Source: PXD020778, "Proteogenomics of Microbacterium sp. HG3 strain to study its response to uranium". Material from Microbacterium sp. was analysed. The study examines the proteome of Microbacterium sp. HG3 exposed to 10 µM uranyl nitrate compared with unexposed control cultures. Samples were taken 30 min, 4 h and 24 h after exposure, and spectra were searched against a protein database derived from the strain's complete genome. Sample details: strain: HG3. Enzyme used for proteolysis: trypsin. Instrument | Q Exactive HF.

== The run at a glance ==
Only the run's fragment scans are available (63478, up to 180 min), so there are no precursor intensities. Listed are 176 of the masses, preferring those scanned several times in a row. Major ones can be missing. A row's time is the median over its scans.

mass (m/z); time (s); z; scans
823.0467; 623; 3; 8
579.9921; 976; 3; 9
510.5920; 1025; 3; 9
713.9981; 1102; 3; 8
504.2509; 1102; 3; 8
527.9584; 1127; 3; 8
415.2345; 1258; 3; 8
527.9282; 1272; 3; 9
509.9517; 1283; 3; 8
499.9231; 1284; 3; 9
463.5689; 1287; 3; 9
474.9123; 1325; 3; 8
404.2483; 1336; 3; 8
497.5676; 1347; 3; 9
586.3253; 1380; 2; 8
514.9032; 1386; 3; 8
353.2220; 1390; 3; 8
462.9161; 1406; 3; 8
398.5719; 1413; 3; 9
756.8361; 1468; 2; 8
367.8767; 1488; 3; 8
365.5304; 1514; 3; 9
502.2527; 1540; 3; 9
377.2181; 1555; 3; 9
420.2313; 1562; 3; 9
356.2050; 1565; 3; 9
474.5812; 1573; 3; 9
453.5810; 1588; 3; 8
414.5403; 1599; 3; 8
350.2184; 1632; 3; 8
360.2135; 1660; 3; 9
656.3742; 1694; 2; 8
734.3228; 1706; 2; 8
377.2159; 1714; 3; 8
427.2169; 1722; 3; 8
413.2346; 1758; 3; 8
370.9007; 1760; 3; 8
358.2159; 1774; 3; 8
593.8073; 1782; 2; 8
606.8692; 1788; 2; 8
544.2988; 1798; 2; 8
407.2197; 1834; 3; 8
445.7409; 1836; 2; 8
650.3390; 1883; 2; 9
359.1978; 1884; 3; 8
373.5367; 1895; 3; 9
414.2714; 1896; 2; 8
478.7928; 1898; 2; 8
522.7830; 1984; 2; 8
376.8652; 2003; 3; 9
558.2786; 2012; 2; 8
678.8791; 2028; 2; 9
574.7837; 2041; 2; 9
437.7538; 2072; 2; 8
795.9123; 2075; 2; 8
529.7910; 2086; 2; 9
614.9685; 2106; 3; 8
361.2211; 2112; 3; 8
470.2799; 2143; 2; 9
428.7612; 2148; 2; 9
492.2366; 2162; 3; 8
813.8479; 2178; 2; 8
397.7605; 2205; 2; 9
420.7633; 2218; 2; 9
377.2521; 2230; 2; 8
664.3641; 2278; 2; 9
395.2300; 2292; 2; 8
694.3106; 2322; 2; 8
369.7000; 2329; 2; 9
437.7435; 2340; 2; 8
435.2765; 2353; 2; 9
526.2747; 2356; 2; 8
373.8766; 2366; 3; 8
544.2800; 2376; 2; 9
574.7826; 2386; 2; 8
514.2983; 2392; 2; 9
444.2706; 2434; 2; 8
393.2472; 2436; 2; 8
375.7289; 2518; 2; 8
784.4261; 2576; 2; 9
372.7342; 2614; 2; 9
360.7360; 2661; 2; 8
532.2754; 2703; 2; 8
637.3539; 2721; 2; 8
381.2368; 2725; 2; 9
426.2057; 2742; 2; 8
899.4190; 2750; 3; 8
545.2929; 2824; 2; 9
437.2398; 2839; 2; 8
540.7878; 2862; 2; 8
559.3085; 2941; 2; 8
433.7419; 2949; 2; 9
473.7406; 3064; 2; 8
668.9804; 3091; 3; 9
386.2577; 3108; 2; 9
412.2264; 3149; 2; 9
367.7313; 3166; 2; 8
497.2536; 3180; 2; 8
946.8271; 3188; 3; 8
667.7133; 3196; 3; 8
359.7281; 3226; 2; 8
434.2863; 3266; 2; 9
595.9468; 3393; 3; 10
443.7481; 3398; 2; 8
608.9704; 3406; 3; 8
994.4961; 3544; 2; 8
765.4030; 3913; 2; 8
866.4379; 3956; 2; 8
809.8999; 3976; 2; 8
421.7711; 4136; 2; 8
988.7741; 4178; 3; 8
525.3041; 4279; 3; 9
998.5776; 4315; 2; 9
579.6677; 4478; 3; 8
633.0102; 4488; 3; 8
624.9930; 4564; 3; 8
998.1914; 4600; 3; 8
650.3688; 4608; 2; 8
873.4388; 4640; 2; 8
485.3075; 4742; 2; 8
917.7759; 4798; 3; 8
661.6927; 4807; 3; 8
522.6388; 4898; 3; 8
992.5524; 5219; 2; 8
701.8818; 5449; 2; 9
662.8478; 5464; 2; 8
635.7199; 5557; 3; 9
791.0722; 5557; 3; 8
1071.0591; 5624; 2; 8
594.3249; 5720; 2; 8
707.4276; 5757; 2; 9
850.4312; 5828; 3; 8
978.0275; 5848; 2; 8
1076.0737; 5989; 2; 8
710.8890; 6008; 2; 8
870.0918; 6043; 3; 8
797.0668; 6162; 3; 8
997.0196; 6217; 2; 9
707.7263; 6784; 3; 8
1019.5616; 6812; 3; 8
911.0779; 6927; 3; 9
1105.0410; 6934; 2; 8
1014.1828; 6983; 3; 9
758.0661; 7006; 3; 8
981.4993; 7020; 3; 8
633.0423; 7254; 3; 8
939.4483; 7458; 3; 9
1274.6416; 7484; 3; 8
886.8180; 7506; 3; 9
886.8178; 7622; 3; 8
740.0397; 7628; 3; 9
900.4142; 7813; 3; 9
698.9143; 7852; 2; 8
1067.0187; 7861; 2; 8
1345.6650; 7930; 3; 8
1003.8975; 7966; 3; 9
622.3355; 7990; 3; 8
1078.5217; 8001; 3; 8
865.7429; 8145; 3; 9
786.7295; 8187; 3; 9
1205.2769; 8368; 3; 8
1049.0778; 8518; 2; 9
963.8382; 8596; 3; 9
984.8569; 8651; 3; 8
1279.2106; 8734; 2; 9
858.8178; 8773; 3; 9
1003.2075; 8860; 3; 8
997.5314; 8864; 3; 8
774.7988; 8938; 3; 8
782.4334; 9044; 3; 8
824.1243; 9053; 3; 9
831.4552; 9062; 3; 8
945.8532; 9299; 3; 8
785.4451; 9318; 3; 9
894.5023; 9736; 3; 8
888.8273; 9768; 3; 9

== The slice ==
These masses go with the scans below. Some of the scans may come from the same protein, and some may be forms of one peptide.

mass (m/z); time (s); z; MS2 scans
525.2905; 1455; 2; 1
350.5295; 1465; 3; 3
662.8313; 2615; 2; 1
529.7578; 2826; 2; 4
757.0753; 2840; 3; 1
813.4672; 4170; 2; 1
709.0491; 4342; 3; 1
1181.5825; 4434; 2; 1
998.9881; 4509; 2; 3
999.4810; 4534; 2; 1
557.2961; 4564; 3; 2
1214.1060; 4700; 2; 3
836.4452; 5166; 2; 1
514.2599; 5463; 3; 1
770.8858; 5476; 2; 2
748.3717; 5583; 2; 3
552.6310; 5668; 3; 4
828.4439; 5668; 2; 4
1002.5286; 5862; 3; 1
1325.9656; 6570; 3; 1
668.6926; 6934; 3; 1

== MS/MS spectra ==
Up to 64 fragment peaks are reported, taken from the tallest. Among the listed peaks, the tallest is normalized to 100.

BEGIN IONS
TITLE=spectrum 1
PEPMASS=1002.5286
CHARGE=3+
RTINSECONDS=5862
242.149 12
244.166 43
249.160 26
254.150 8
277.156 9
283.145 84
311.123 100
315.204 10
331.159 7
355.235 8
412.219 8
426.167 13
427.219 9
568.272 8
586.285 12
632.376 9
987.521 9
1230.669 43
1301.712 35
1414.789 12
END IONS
Fragment ions: -
Proposed sequence: no confident match

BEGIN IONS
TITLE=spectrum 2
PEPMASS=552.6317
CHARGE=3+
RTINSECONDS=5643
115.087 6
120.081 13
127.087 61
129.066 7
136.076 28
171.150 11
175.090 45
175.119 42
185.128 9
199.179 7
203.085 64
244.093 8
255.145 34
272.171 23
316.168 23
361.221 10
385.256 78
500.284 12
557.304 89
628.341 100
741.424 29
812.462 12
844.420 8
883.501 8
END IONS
Fragment ions: y_1 = 175.119, y_2 = 272.171, y_3 = 385.256, y_4 = 500.284, y_5 = 557.304, y_6 = 628.341, y_7 = 741.424, y_8 = 812.462, y_9 = 883.501, b_2 = 203.085, b_3 = 316.168, b_9 = 844.420, y_2-17 = 255.145, a_2 = 175.090, internal GA = 129.066, internal AI = 185.128, internal DGA = 244.093
Proposed sequence: AMLLTDGAAAIAGDLPR - 99%

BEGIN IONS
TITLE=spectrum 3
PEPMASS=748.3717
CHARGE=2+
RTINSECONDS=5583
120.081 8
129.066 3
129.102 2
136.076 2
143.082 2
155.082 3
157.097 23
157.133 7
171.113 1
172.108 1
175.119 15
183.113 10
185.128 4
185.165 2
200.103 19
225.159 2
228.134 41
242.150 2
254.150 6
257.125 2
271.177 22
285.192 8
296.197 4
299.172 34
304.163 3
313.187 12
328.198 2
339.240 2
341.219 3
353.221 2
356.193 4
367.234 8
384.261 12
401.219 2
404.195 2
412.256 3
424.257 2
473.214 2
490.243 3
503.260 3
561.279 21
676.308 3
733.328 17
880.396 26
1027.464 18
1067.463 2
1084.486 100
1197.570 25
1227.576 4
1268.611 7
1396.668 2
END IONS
Fragment ions: y_1 = 175.119, y_2 = 304.163, y_3 = 490.243, y_4 = 561.279, y_5 = 676.308, y_6 = 733.328, y_7 = 880.396, y_8 = 1027.464, y_9 = 1084.486, y_10 = 1197.570, y_11 = 1268.611, y_13 = 1396.668, b_2 = 157.097, b_3 = 228.134, b_4 = 299.172, b_5 = 412.256, y_3-17 = 473.214, y_9-17 = 1067.463, a_2 = 129.102, a_4 = 271.177, a_5 = 384.261, internal GA = 129.066, internal AA = 143.082, internal AI-28 = 157.133, internal IG = 171.113, internal AI = 185.128, internal GAA = 200.103, internal AIG = 242.150, internal GAAI = 313.187, imm F = 120.081
Proposed sequence: VGAAIGFFGDAWER - 99%
From: IMP dehydrogenase (guaB, A0ACD4B9H0, Microbacterium maritypicum)

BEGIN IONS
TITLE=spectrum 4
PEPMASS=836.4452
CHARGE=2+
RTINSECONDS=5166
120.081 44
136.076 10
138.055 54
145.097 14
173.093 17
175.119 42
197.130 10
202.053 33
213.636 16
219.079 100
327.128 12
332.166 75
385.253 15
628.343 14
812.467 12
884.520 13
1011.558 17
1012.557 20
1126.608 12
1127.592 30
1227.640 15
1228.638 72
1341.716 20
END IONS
Compared with scan 2, the neutral mass is about 16.00 Da heavier. Recurring here: that scan's y_1, y_3, y_6 and y_8. Moved by the same mass: that scan's b_3 to 332.166.
Fragment ions: y_1 = 175.119, y_3 = 385.253, y_6 = 628.343, y_8 = 812.467, y_11 = 1011.558, y_13 = 1227.640, b_2 = 219.079, b_3 = 332.166, y_11 M+1 = 1012.557
Proposed sequence: AM[+15.9949]LLTDGAAAIAGDLPR - 90%

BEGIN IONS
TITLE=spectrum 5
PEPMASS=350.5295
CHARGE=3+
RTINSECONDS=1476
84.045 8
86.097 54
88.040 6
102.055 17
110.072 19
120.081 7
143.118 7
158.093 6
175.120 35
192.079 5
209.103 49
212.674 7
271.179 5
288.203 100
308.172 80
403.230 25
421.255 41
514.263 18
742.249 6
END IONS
Fragment ions: y_1 = 175.120, y_2 = 288.203, y_3 = 403.230, b_2 = 209.103, b_3 = 308.172, b_4 = 421.255, y_1-17 = 158.093, y_2-17 = 271.179, y_4-18 = 514.263, imm E-18 = 84.045, imm L/I = 86.097, imm D = 88.040, imm E = 102.055, imm H = 110.072
Proposed sequence: AHVLPEDIR - 99%

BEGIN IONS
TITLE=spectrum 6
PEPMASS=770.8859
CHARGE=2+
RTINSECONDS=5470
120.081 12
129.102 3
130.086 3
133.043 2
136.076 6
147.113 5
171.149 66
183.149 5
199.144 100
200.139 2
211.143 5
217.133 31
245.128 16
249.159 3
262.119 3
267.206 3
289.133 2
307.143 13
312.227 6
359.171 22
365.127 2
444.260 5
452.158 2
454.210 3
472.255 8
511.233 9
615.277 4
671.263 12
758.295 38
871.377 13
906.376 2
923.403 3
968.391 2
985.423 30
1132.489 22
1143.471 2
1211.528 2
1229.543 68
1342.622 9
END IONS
Fragment ions: y_1 = 147.113, y_2 = 307.143, y_3 = 454.210, y_4 = 511.233, y_5 = 671.263, y_6 = 758.295, y_7 = 871.377, y_8 = 985.423, y_9 = 1132.489, y_10 = 1229.543, y_10(2+) = 615.277, y_11 = 1342.622, b_2 = 199.144, b_3 = 312.227, y_1-18 = 129.102, y_1-17 = 130.086, y_2-18 = 289.133, y_8-17 = 968.391, y_10-18 = 1211.528, a_2 = 171.149, internal LP-28 = 183.149, internal LP = 211.143, internal PF-28 = 217.133, internal PF = 245.128, internal FN = 262.119, internal PFN = 359.171, internal C[+57.0215]GF = 365.127, internal SC[+57.0215]GF = 452.158, internal LPFN = 472.255, imm F = 120.081, imm C(cam) = 133.043
Proposed sequence: VVLPFNISC[+57.0215]GFC[+57.0215]K - 99%

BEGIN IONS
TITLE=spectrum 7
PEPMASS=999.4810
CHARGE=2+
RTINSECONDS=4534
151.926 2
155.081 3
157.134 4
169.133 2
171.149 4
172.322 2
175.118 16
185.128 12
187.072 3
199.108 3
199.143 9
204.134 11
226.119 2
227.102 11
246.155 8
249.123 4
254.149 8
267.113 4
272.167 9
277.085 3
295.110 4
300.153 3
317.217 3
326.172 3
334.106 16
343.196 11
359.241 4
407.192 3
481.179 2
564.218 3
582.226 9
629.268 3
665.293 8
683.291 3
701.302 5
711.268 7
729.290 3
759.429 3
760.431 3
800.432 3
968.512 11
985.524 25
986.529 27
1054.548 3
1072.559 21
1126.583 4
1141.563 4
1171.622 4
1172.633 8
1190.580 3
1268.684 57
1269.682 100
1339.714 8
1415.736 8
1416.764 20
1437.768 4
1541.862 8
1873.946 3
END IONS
Fragment ions: -
Proposed sequence: unidentified

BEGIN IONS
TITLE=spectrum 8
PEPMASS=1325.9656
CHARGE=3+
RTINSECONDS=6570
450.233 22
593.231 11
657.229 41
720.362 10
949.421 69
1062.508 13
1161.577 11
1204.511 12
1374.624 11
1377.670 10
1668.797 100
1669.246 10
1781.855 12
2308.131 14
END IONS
Fragment ions: y_4 = 450.233, y_9 = 949.421, y_10 = 1062.508, y_11 = 1161.577, y_13 = 1377.670, y_16 = 1668.797, y_17 = 1781.855, b_5 = 657.229, b_10 = 1204.511, b_12 = 1374.624, b_5-64 = 593.231
Proposed sequence: M[+15.9949]EQHDPFGFVGLTYDDVLLLPGHTDVIPSEADTSSR with an M+1 precursor - 90%
From: IMP dehydrogenase (guaB, A0ACD4B9H0, Microbacterium maritypicum)

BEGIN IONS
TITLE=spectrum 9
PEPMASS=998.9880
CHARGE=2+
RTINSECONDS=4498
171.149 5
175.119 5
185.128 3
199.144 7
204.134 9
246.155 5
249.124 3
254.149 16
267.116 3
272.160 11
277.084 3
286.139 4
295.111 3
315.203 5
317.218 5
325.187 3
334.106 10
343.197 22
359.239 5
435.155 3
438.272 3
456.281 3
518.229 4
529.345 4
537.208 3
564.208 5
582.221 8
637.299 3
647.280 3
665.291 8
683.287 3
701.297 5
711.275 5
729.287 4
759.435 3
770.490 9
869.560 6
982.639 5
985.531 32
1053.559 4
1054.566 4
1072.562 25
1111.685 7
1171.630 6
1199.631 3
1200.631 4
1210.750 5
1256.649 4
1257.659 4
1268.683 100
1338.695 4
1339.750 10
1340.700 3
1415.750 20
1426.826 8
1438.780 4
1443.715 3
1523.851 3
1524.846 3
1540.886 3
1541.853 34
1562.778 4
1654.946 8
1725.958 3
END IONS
Fragment ions: y_1 = 175.119, y_2 = 246.155, y_3 = 359.239, y_5 = 529.345, y_7 = 759.435, y_9 = 985.531, y_10 = 1072.562, y_11 = 1171.630, y_12 = 1268.683, y_13 = 1415.750, y_14 = 1562.778, b_2 = 249.124, b_5 = 582.221, b_6 = 729.287, b_5-18 = 564.208, b_6-64 = 665.291, b_6-18 = 711.275, a_6 = 701.297, internal IA = 185.128, internal M[+15.9949]F-28 = 267.116, internal EM[+15.9949] = 277.084, internal M[+15.9949]F = 295.111, internal GEM[+15.9949] = 334.106, internal TGEM[+15.9949] = 435.155
Proposed sequence: FTGEM[+15.9949]FPVSPETEAVIAR - 99%
Likely also present: VVVNAGERVEVGEVIADGPATENGELALGK (3+), giving b_2 = 199.144, y_2 = 204.134, y_3 = 317.218, y_12 = 1199.631, y_13 = 1256.649, b_13 = 1338.695

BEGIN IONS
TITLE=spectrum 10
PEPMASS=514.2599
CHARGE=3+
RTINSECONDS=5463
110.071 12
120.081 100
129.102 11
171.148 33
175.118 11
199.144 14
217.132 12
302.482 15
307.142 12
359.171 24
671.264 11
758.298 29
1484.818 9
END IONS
Same neutral mass as scan 6, in a different charge state and at about the same time. Recurring here: that scan's b_2, y_2, y_5 and y_6.
Fragment ions: y_2 = 307.142, y_5 = 671.264, y_6 = 758.298, b_2 = 199.144, y_1-18 = 129.102, a_2 = 171.148, internal PFN = 359.171, imm F = 120.081
Proposed sequence: VVLPFNISC[+57.0215]GFC[+57.0215]K - 90%

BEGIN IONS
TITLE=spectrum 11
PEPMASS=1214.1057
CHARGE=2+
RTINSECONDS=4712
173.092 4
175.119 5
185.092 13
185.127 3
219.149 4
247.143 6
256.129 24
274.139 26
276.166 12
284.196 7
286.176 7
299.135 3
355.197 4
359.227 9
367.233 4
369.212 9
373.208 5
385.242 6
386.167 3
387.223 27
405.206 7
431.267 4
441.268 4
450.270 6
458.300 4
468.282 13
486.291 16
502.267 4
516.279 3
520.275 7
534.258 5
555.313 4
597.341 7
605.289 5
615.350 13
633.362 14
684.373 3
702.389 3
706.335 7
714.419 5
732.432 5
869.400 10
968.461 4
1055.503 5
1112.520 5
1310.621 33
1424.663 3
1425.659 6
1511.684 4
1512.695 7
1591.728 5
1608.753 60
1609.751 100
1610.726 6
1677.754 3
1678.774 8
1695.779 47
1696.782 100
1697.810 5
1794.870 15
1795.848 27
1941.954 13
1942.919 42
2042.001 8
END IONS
Fragment ions: y_1 = 175.119, y_2 = 276.166, y_3 = 405.206, y_4 = 534.258, y_5 = 605.289, y_6 = 706.335, y_7 = 869.400, y_8 = 968.461, y_9 = 1055.503, y_10 = 1112.520, y_12 = 1310.621, y_13 = 1424.663, y_14 = 1511.684, y_15 = 1608.753, y_16 = 1695.779, y_17 = 1794.870, b_3 = 274.139, b_4 = 387.223, b_5 = 486.291, b_6 = 633.362, b_7 = 732.432, y_15-17 = 1591.728, y_16-18 = 1677.754, y_16-17 = 1678.774, b_2-18 = 185.092, b_3-18 = 256.129, b_4-18 = 369.212, b_5-18 = 468.282, b_6-18 = 615.350, b_7-18 = 714.419, a_4 = 359.227, a_5 = 458.300, internal TA = 173.092, internal AL = 185.127, internal VF-28 = 219.149, internal VF = 247.143, internal ALV = 284.196, internal TAL = 286.176, internal PSN = 299.135, internal TALV = 385.242, internal SPSN = 386.167, internal ALVF = 431.267, y_13 M+1 = 1425.659, y_15 M+1 = 1609.751
Proposed sequence: TTALVFVSPSNPTGSVYTAEETR - 99%

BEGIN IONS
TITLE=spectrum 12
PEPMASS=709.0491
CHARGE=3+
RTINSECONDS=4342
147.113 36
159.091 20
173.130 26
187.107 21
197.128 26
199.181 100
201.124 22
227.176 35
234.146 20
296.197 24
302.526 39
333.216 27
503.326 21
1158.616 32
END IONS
Fragment ions: y_1 = 147.113, y_2 = 234.146, y_3 = 333.216, b_2 = 227.176, b_3-18 = 296.197, a_2 = 199.181, internal LS-28 = 173.130, internal SV = 187.107, internal LS = 201.124
Proposed sequence: ILSVAMHLAQDGQDVTIVSK - 60%
From: ATP-binding protein (MLI01_18300, A0A4Y4B527, Microbacterium maritypicum), if the peptide is right

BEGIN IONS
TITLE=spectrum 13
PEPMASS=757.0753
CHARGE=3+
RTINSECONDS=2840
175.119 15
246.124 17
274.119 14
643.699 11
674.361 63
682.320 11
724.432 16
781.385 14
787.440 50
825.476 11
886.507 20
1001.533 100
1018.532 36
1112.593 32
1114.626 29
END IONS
Fragment ions: y_1 = 175.119, y_7 = 674.361, y_8 = 787.440, y_9 = 886.507, y_10 = 1001.533, y_11 = 1114.626, b_9 = 1018.532
Proposed sequence: RLKADESFAHIDVIGGNVATR - 90%
From: a variant or close relative of IMP dehydrogenase (guaB, A0ACD4B9H0, Microbacterium maritypicum)

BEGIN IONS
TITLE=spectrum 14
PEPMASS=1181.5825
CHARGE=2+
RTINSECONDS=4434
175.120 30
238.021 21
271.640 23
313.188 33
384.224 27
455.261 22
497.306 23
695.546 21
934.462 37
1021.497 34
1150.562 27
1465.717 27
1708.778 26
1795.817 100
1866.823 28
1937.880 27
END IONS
Fragment ions: y_1 = 175.120, y_8 = 934.462, y_9 = 1021.497, b_4 = 313.188, b_6 = 497.306
Proposed sequence: ALAGLAASGDADSLQSPEGEALYR - 60%
From: Transcriptional repressor (NMQ05_17365, A0ACD4B642, Microbacterium maritypicum), if the peptide is right

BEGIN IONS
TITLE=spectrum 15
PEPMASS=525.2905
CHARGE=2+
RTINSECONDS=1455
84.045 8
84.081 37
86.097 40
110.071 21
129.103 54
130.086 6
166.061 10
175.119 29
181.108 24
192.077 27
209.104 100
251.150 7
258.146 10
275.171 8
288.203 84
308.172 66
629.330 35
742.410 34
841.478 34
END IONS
The same neutral mass as scan 5, in a different charge state and at about the same time. The peaks in common include that scan's b_2, b_3, y_1 and y_2.
Fragment ions: y_1 = 175.119, y_2 = 288.203, y_5 = 629.330, y_6 = 742.410, y_7 = 841.478, b_2 = 209.104, b_3 = 308.172, a_2 = 181.108, imm E-18 = 84.045, imm L/I = 86.097, imm H = 110.071
Proposed sequence: AHVLPEDIR - 99%

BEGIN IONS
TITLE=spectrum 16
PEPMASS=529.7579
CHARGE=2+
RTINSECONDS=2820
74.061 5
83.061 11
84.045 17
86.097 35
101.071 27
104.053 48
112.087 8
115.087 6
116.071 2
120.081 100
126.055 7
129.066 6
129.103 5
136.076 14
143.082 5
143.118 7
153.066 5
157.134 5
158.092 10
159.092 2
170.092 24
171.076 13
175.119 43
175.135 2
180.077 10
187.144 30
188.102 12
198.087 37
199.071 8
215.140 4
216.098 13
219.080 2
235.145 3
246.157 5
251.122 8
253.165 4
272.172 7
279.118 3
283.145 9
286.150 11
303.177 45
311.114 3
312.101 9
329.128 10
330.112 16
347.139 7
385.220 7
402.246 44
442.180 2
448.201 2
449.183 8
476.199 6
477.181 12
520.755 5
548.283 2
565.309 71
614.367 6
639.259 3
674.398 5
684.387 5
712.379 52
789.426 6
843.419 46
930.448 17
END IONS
Fragment ions: y_1 = 175.119, y_2 = 246.157, y_3 = 303.177, y_4 = 402.246, y_5 = 565.309, y_6 = 712.379, y_7 = 843.419, y_8 = 930.448, b_2 = 216.098, b_3 = 347.139, y_1-17 = 158.092, y_3-17 = 286.150, y_4-17 = 385.220, y_5-17 = 548.283, b_2-18 = 198.087, b_2-17 = 199.071, b_3-18 = 329.128, b_3-17 = 330.112, b_4-18 = 476.199, b_4-17 = 477.181, b_5-18 = 639.259, a_1 = 101.071, a_2 = 188.102, p-18(2+) = 520.755, internal GA = 129.066, internal SM = 219.080, internal MF-28 = 251.122, internal MF = 279.118, internal MFY = 442.180, imm Q-17 = 84.045, imm M = 104.053, imm R-17 = 112.087, imm F = 120.081, imm Y = 136.076
Proposed sequence: QSMFYVGAR - 99%
From: IMP dehydrogenase (guaB, A0ACD4B9H0, Microbacterium maritypicum)

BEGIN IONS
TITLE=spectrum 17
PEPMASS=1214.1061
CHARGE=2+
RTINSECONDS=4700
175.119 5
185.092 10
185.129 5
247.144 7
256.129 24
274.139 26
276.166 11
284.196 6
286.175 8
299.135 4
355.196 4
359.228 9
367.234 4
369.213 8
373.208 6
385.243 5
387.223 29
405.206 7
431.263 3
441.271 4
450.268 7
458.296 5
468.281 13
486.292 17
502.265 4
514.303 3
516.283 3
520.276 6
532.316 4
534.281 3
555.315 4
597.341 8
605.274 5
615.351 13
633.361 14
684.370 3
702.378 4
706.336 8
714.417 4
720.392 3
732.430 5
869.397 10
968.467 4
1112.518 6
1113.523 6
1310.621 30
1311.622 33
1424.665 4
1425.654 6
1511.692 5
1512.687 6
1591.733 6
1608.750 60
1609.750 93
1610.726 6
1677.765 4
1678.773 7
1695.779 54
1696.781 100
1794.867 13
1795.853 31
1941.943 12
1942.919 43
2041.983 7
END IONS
The same precursor as scan 11 and at about the same time. Shared peaks include that scan's y_7, y_8, y_10, y_12, y_13, y_14, y_15 and y_16.
Fragment ions: y_1 = 175.119, y_2 = 276.166, y_3 = 405.206, y_6 = 706.336, y_7 = 869.397, y_8 = 968.467, y_10 = 1112.518, y_12 = 1310.621, y_13 = 1424.665, y_14 = 1511.692, y_15 = 1608.750, y_16 = 1695.779, b_3 = 274.139, b_4 = 387.223, b_5 = 486.292, b_6 = 633.361, b_7 = 732.430, y_15-17 = 1591.733, y_16-18 = 1677.765, b_2-18 = 185.092, b_3-18 = 256.129, b_4-18 = 369.213, b_5-18 = 468.281, b_6-18 = 615.351, b_7-18 = 714.417, a_4 = 359.228, a_5 = 458.296, internal AL = 185.129, internal VF = 247.144, internal ALV = 284.196, internal TAL = 286.175, internal PSN = 299.135, internal TALV = 385.243, internal ALVF = 431.263, y_10 M+1 = 1113.523, y_12 M+1 = 1311.622, y_14 M+1 = 1512.687, y_15 M+1 = 1609.750, y_16-18 M+1 = 1678.773, y_16 M+1 = 1696.781
Proposed sequence: TTALVFVSPSNPTGSVYTAEETR - 99%

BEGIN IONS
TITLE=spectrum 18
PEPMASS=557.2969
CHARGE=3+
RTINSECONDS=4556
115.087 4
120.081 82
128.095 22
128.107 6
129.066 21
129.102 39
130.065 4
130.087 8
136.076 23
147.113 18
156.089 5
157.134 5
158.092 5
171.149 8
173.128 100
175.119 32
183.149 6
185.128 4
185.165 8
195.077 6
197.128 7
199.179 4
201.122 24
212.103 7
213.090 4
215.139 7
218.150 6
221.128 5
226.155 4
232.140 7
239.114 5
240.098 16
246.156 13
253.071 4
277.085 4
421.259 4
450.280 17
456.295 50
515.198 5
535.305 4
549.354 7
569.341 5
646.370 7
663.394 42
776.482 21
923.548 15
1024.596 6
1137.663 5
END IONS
Fragment ions: y_1 = 147.113, y_3 = 450.280, y_4 = 549.354, y_5 = 663.394, y_6 = 776.482, y_7 = 923.548, y_8 = 1024.596, y_9 = 1137.663, y_9(2+) = 569.341, y_1-18 = 129.102, y_1-17 = 130.087, y_5-17 = 646.370, b_2-18 = 239.114, b_2-17 = 240.098, b_4-18 = 515.198, imm F = 120.081
Proposed sequence: QQEM[+15.9949]LTFLNVFRK - 99%

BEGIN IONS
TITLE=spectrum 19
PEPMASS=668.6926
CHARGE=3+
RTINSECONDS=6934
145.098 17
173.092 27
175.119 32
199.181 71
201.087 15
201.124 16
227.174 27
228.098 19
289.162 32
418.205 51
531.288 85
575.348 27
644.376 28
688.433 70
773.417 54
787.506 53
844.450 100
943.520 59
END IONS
Fragment ions: y_1 = 175.119, y_2 = 289.162, y_3 = 418.205, y_5 = 644.376, y_6 = 773.417, y_7 = 844.450, y_8 = 943.520, b_3-18 = 228.098, internal TA-28 = 145.098, internal TA = 173.092, internal LI-28 = 199.181, internal AE = 201.087, internal SL = 201.124, internal LI = 227.174
Proposed sequence: STGLTAATASSLVAELIENR - 90%

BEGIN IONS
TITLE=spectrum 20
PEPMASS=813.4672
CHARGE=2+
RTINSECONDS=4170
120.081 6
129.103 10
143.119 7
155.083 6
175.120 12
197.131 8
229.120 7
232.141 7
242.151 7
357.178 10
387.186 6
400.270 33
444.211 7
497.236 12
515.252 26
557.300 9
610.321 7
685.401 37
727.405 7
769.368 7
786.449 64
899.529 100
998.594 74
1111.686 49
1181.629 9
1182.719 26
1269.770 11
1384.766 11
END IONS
Fragment ions: y_3 = 400.270, y_6 = 685.401, y_7 = 786.449, y_8 = 899.529, y_9 = 998.594, y_10 = 1111.686, y_11 = 1182.719, y_12 = 1269.770, y_13 = 1384.766, b_3 = 242.151, b_4 = 357.178, b_5 = 444.211, b_6 = 515.252, b_8 = 727.405, y_1-18 = 129.103, b_6-18 = 497.236, b_7-18 = 610.321, internal ID = 229.120, internal IDSA = 387.186
Proposed sequence: AGIDSALVLTGIDRPK - 99%

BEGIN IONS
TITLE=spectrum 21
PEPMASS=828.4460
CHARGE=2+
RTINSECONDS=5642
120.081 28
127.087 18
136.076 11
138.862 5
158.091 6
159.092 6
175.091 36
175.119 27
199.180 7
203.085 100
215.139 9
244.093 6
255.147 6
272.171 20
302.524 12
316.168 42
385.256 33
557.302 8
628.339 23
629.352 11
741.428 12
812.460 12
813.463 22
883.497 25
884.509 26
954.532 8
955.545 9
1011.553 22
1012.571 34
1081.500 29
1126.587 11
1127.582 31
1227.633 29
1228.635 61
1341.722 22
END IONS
Same neutral mass as scan 2, at another charge and at about the same time. Recurring here: scan 2's y_1, y_2, y_3, y_5, y_6, y_7, y_8 and y_9.
Fragment ions: y_1 = 175.119, y_2 = 272.171, y_3 = 385.256, y_5 = 557.302, y_6 = 628.339, y_7 = 741.428, y_8 = 812.460, y_9 = 883.497, y_10 = 954.532, y_11 = 1011.553, y_12 = 1126.587, y_13 = 1227.633, b_2 = 203.085, b_3 = 316.168, y_1-17 = 158.091, y_2-17 = 255.147, a_2 = 175.091, internal LT = 215.139, internal DGA = 244.093, y_9 M+1 = 884.509
Proposed sequence: AMLLTDGAAAIAGDLPR - 99%

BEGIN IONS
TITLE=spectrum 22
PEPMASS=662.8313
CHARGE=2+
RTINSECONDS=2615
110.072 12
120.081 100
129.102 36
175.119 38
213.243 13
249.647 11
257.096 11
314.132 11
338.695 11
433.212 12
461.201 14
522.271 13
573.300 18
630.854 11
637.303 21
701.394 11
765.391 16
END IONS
Fragment ions: y_1 = 175.119, y_4 = 522.271, y_5 = 637.303, y_6 = 765.391, b_3 = 314.132, b_4 = 461.201, y_5-64 = 573.300, y_6-64 = 701.394, imm F = 120.081
Proposed sequence: [-17.0265]-QTTFVKDVM[+15.9949]TR - 99%
From: IMP dehydrogenase (guaB, A0ACD4B9H0, Microbacterium maritypicum)

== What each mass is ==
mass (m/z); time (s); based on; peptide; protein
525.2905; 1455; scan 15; AHVLPEDIR; -
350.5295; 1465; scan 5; AHVLPEDIR; -
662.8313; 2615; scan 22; [-17.0265]-QTTFVKDVM[+15.9949]TR; guaB
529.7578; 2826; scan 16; QSMFYVGAR; guaB
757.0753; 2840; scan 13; RLKADESFAHIDVIGGNVATR; a variant or close relative of guaB
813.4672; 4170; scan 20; AGIDSALVLTGIDRPK; -
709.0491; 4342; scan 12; ILSVAMHLAQDGQDVTIVSK (uncertain); ATP-binding protein (A0A4Y4B527), if the peptide is right
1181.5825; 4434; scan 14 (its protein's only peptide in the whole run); ALAGLAASGDADSLQSPEGEALYR (uncertain); Transcriptional repressor (A0ACD4B642), if the peptide is right (rests on one peptide)
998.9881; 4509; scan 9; FTGEM[+15.9949]FPVSPETEAVIAR; -
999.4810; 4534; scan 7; unassigned; -
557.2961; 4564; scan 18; QQEM[+15.9949]LTFLNVFRK; -
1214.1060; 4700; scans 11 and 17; TTALVFVSPSNPTGSVYTAEETR; -
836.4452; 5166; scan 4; AM[+15.9949]LLTDGAAAIAGDLPR; -
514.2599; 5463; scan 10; VVLPFNISC[+57.0215]GFC[+57.0215]K; -
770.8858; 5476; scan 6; VVLPFNISC[+57.0215]GFC[+57.0215]K; -
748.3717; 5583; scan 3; VGAAIGFFGDAWER; guaB
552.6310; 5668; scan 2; AMLLTDGAAAIAGDLPR; -
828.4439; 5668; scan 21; AMLLTDGAAAIAGDLPR; -
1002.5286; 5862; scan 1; unassigned; -
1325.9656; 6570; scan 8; M[+15.9949]EQHDPFGFVGLTYDDVLLLPGHTDVIPSEADTSSR with an M+1 precursor; guaB
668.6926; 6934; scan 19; STGLTAATASSLVAELIENR; -

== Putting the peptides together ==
- Scans 3, 8, 13, 16 and 22: 5 peptides of IMP dehydrogenase (guaB, A0ACD4B9H0, Microbacterium maritypicum) or of its close relatives.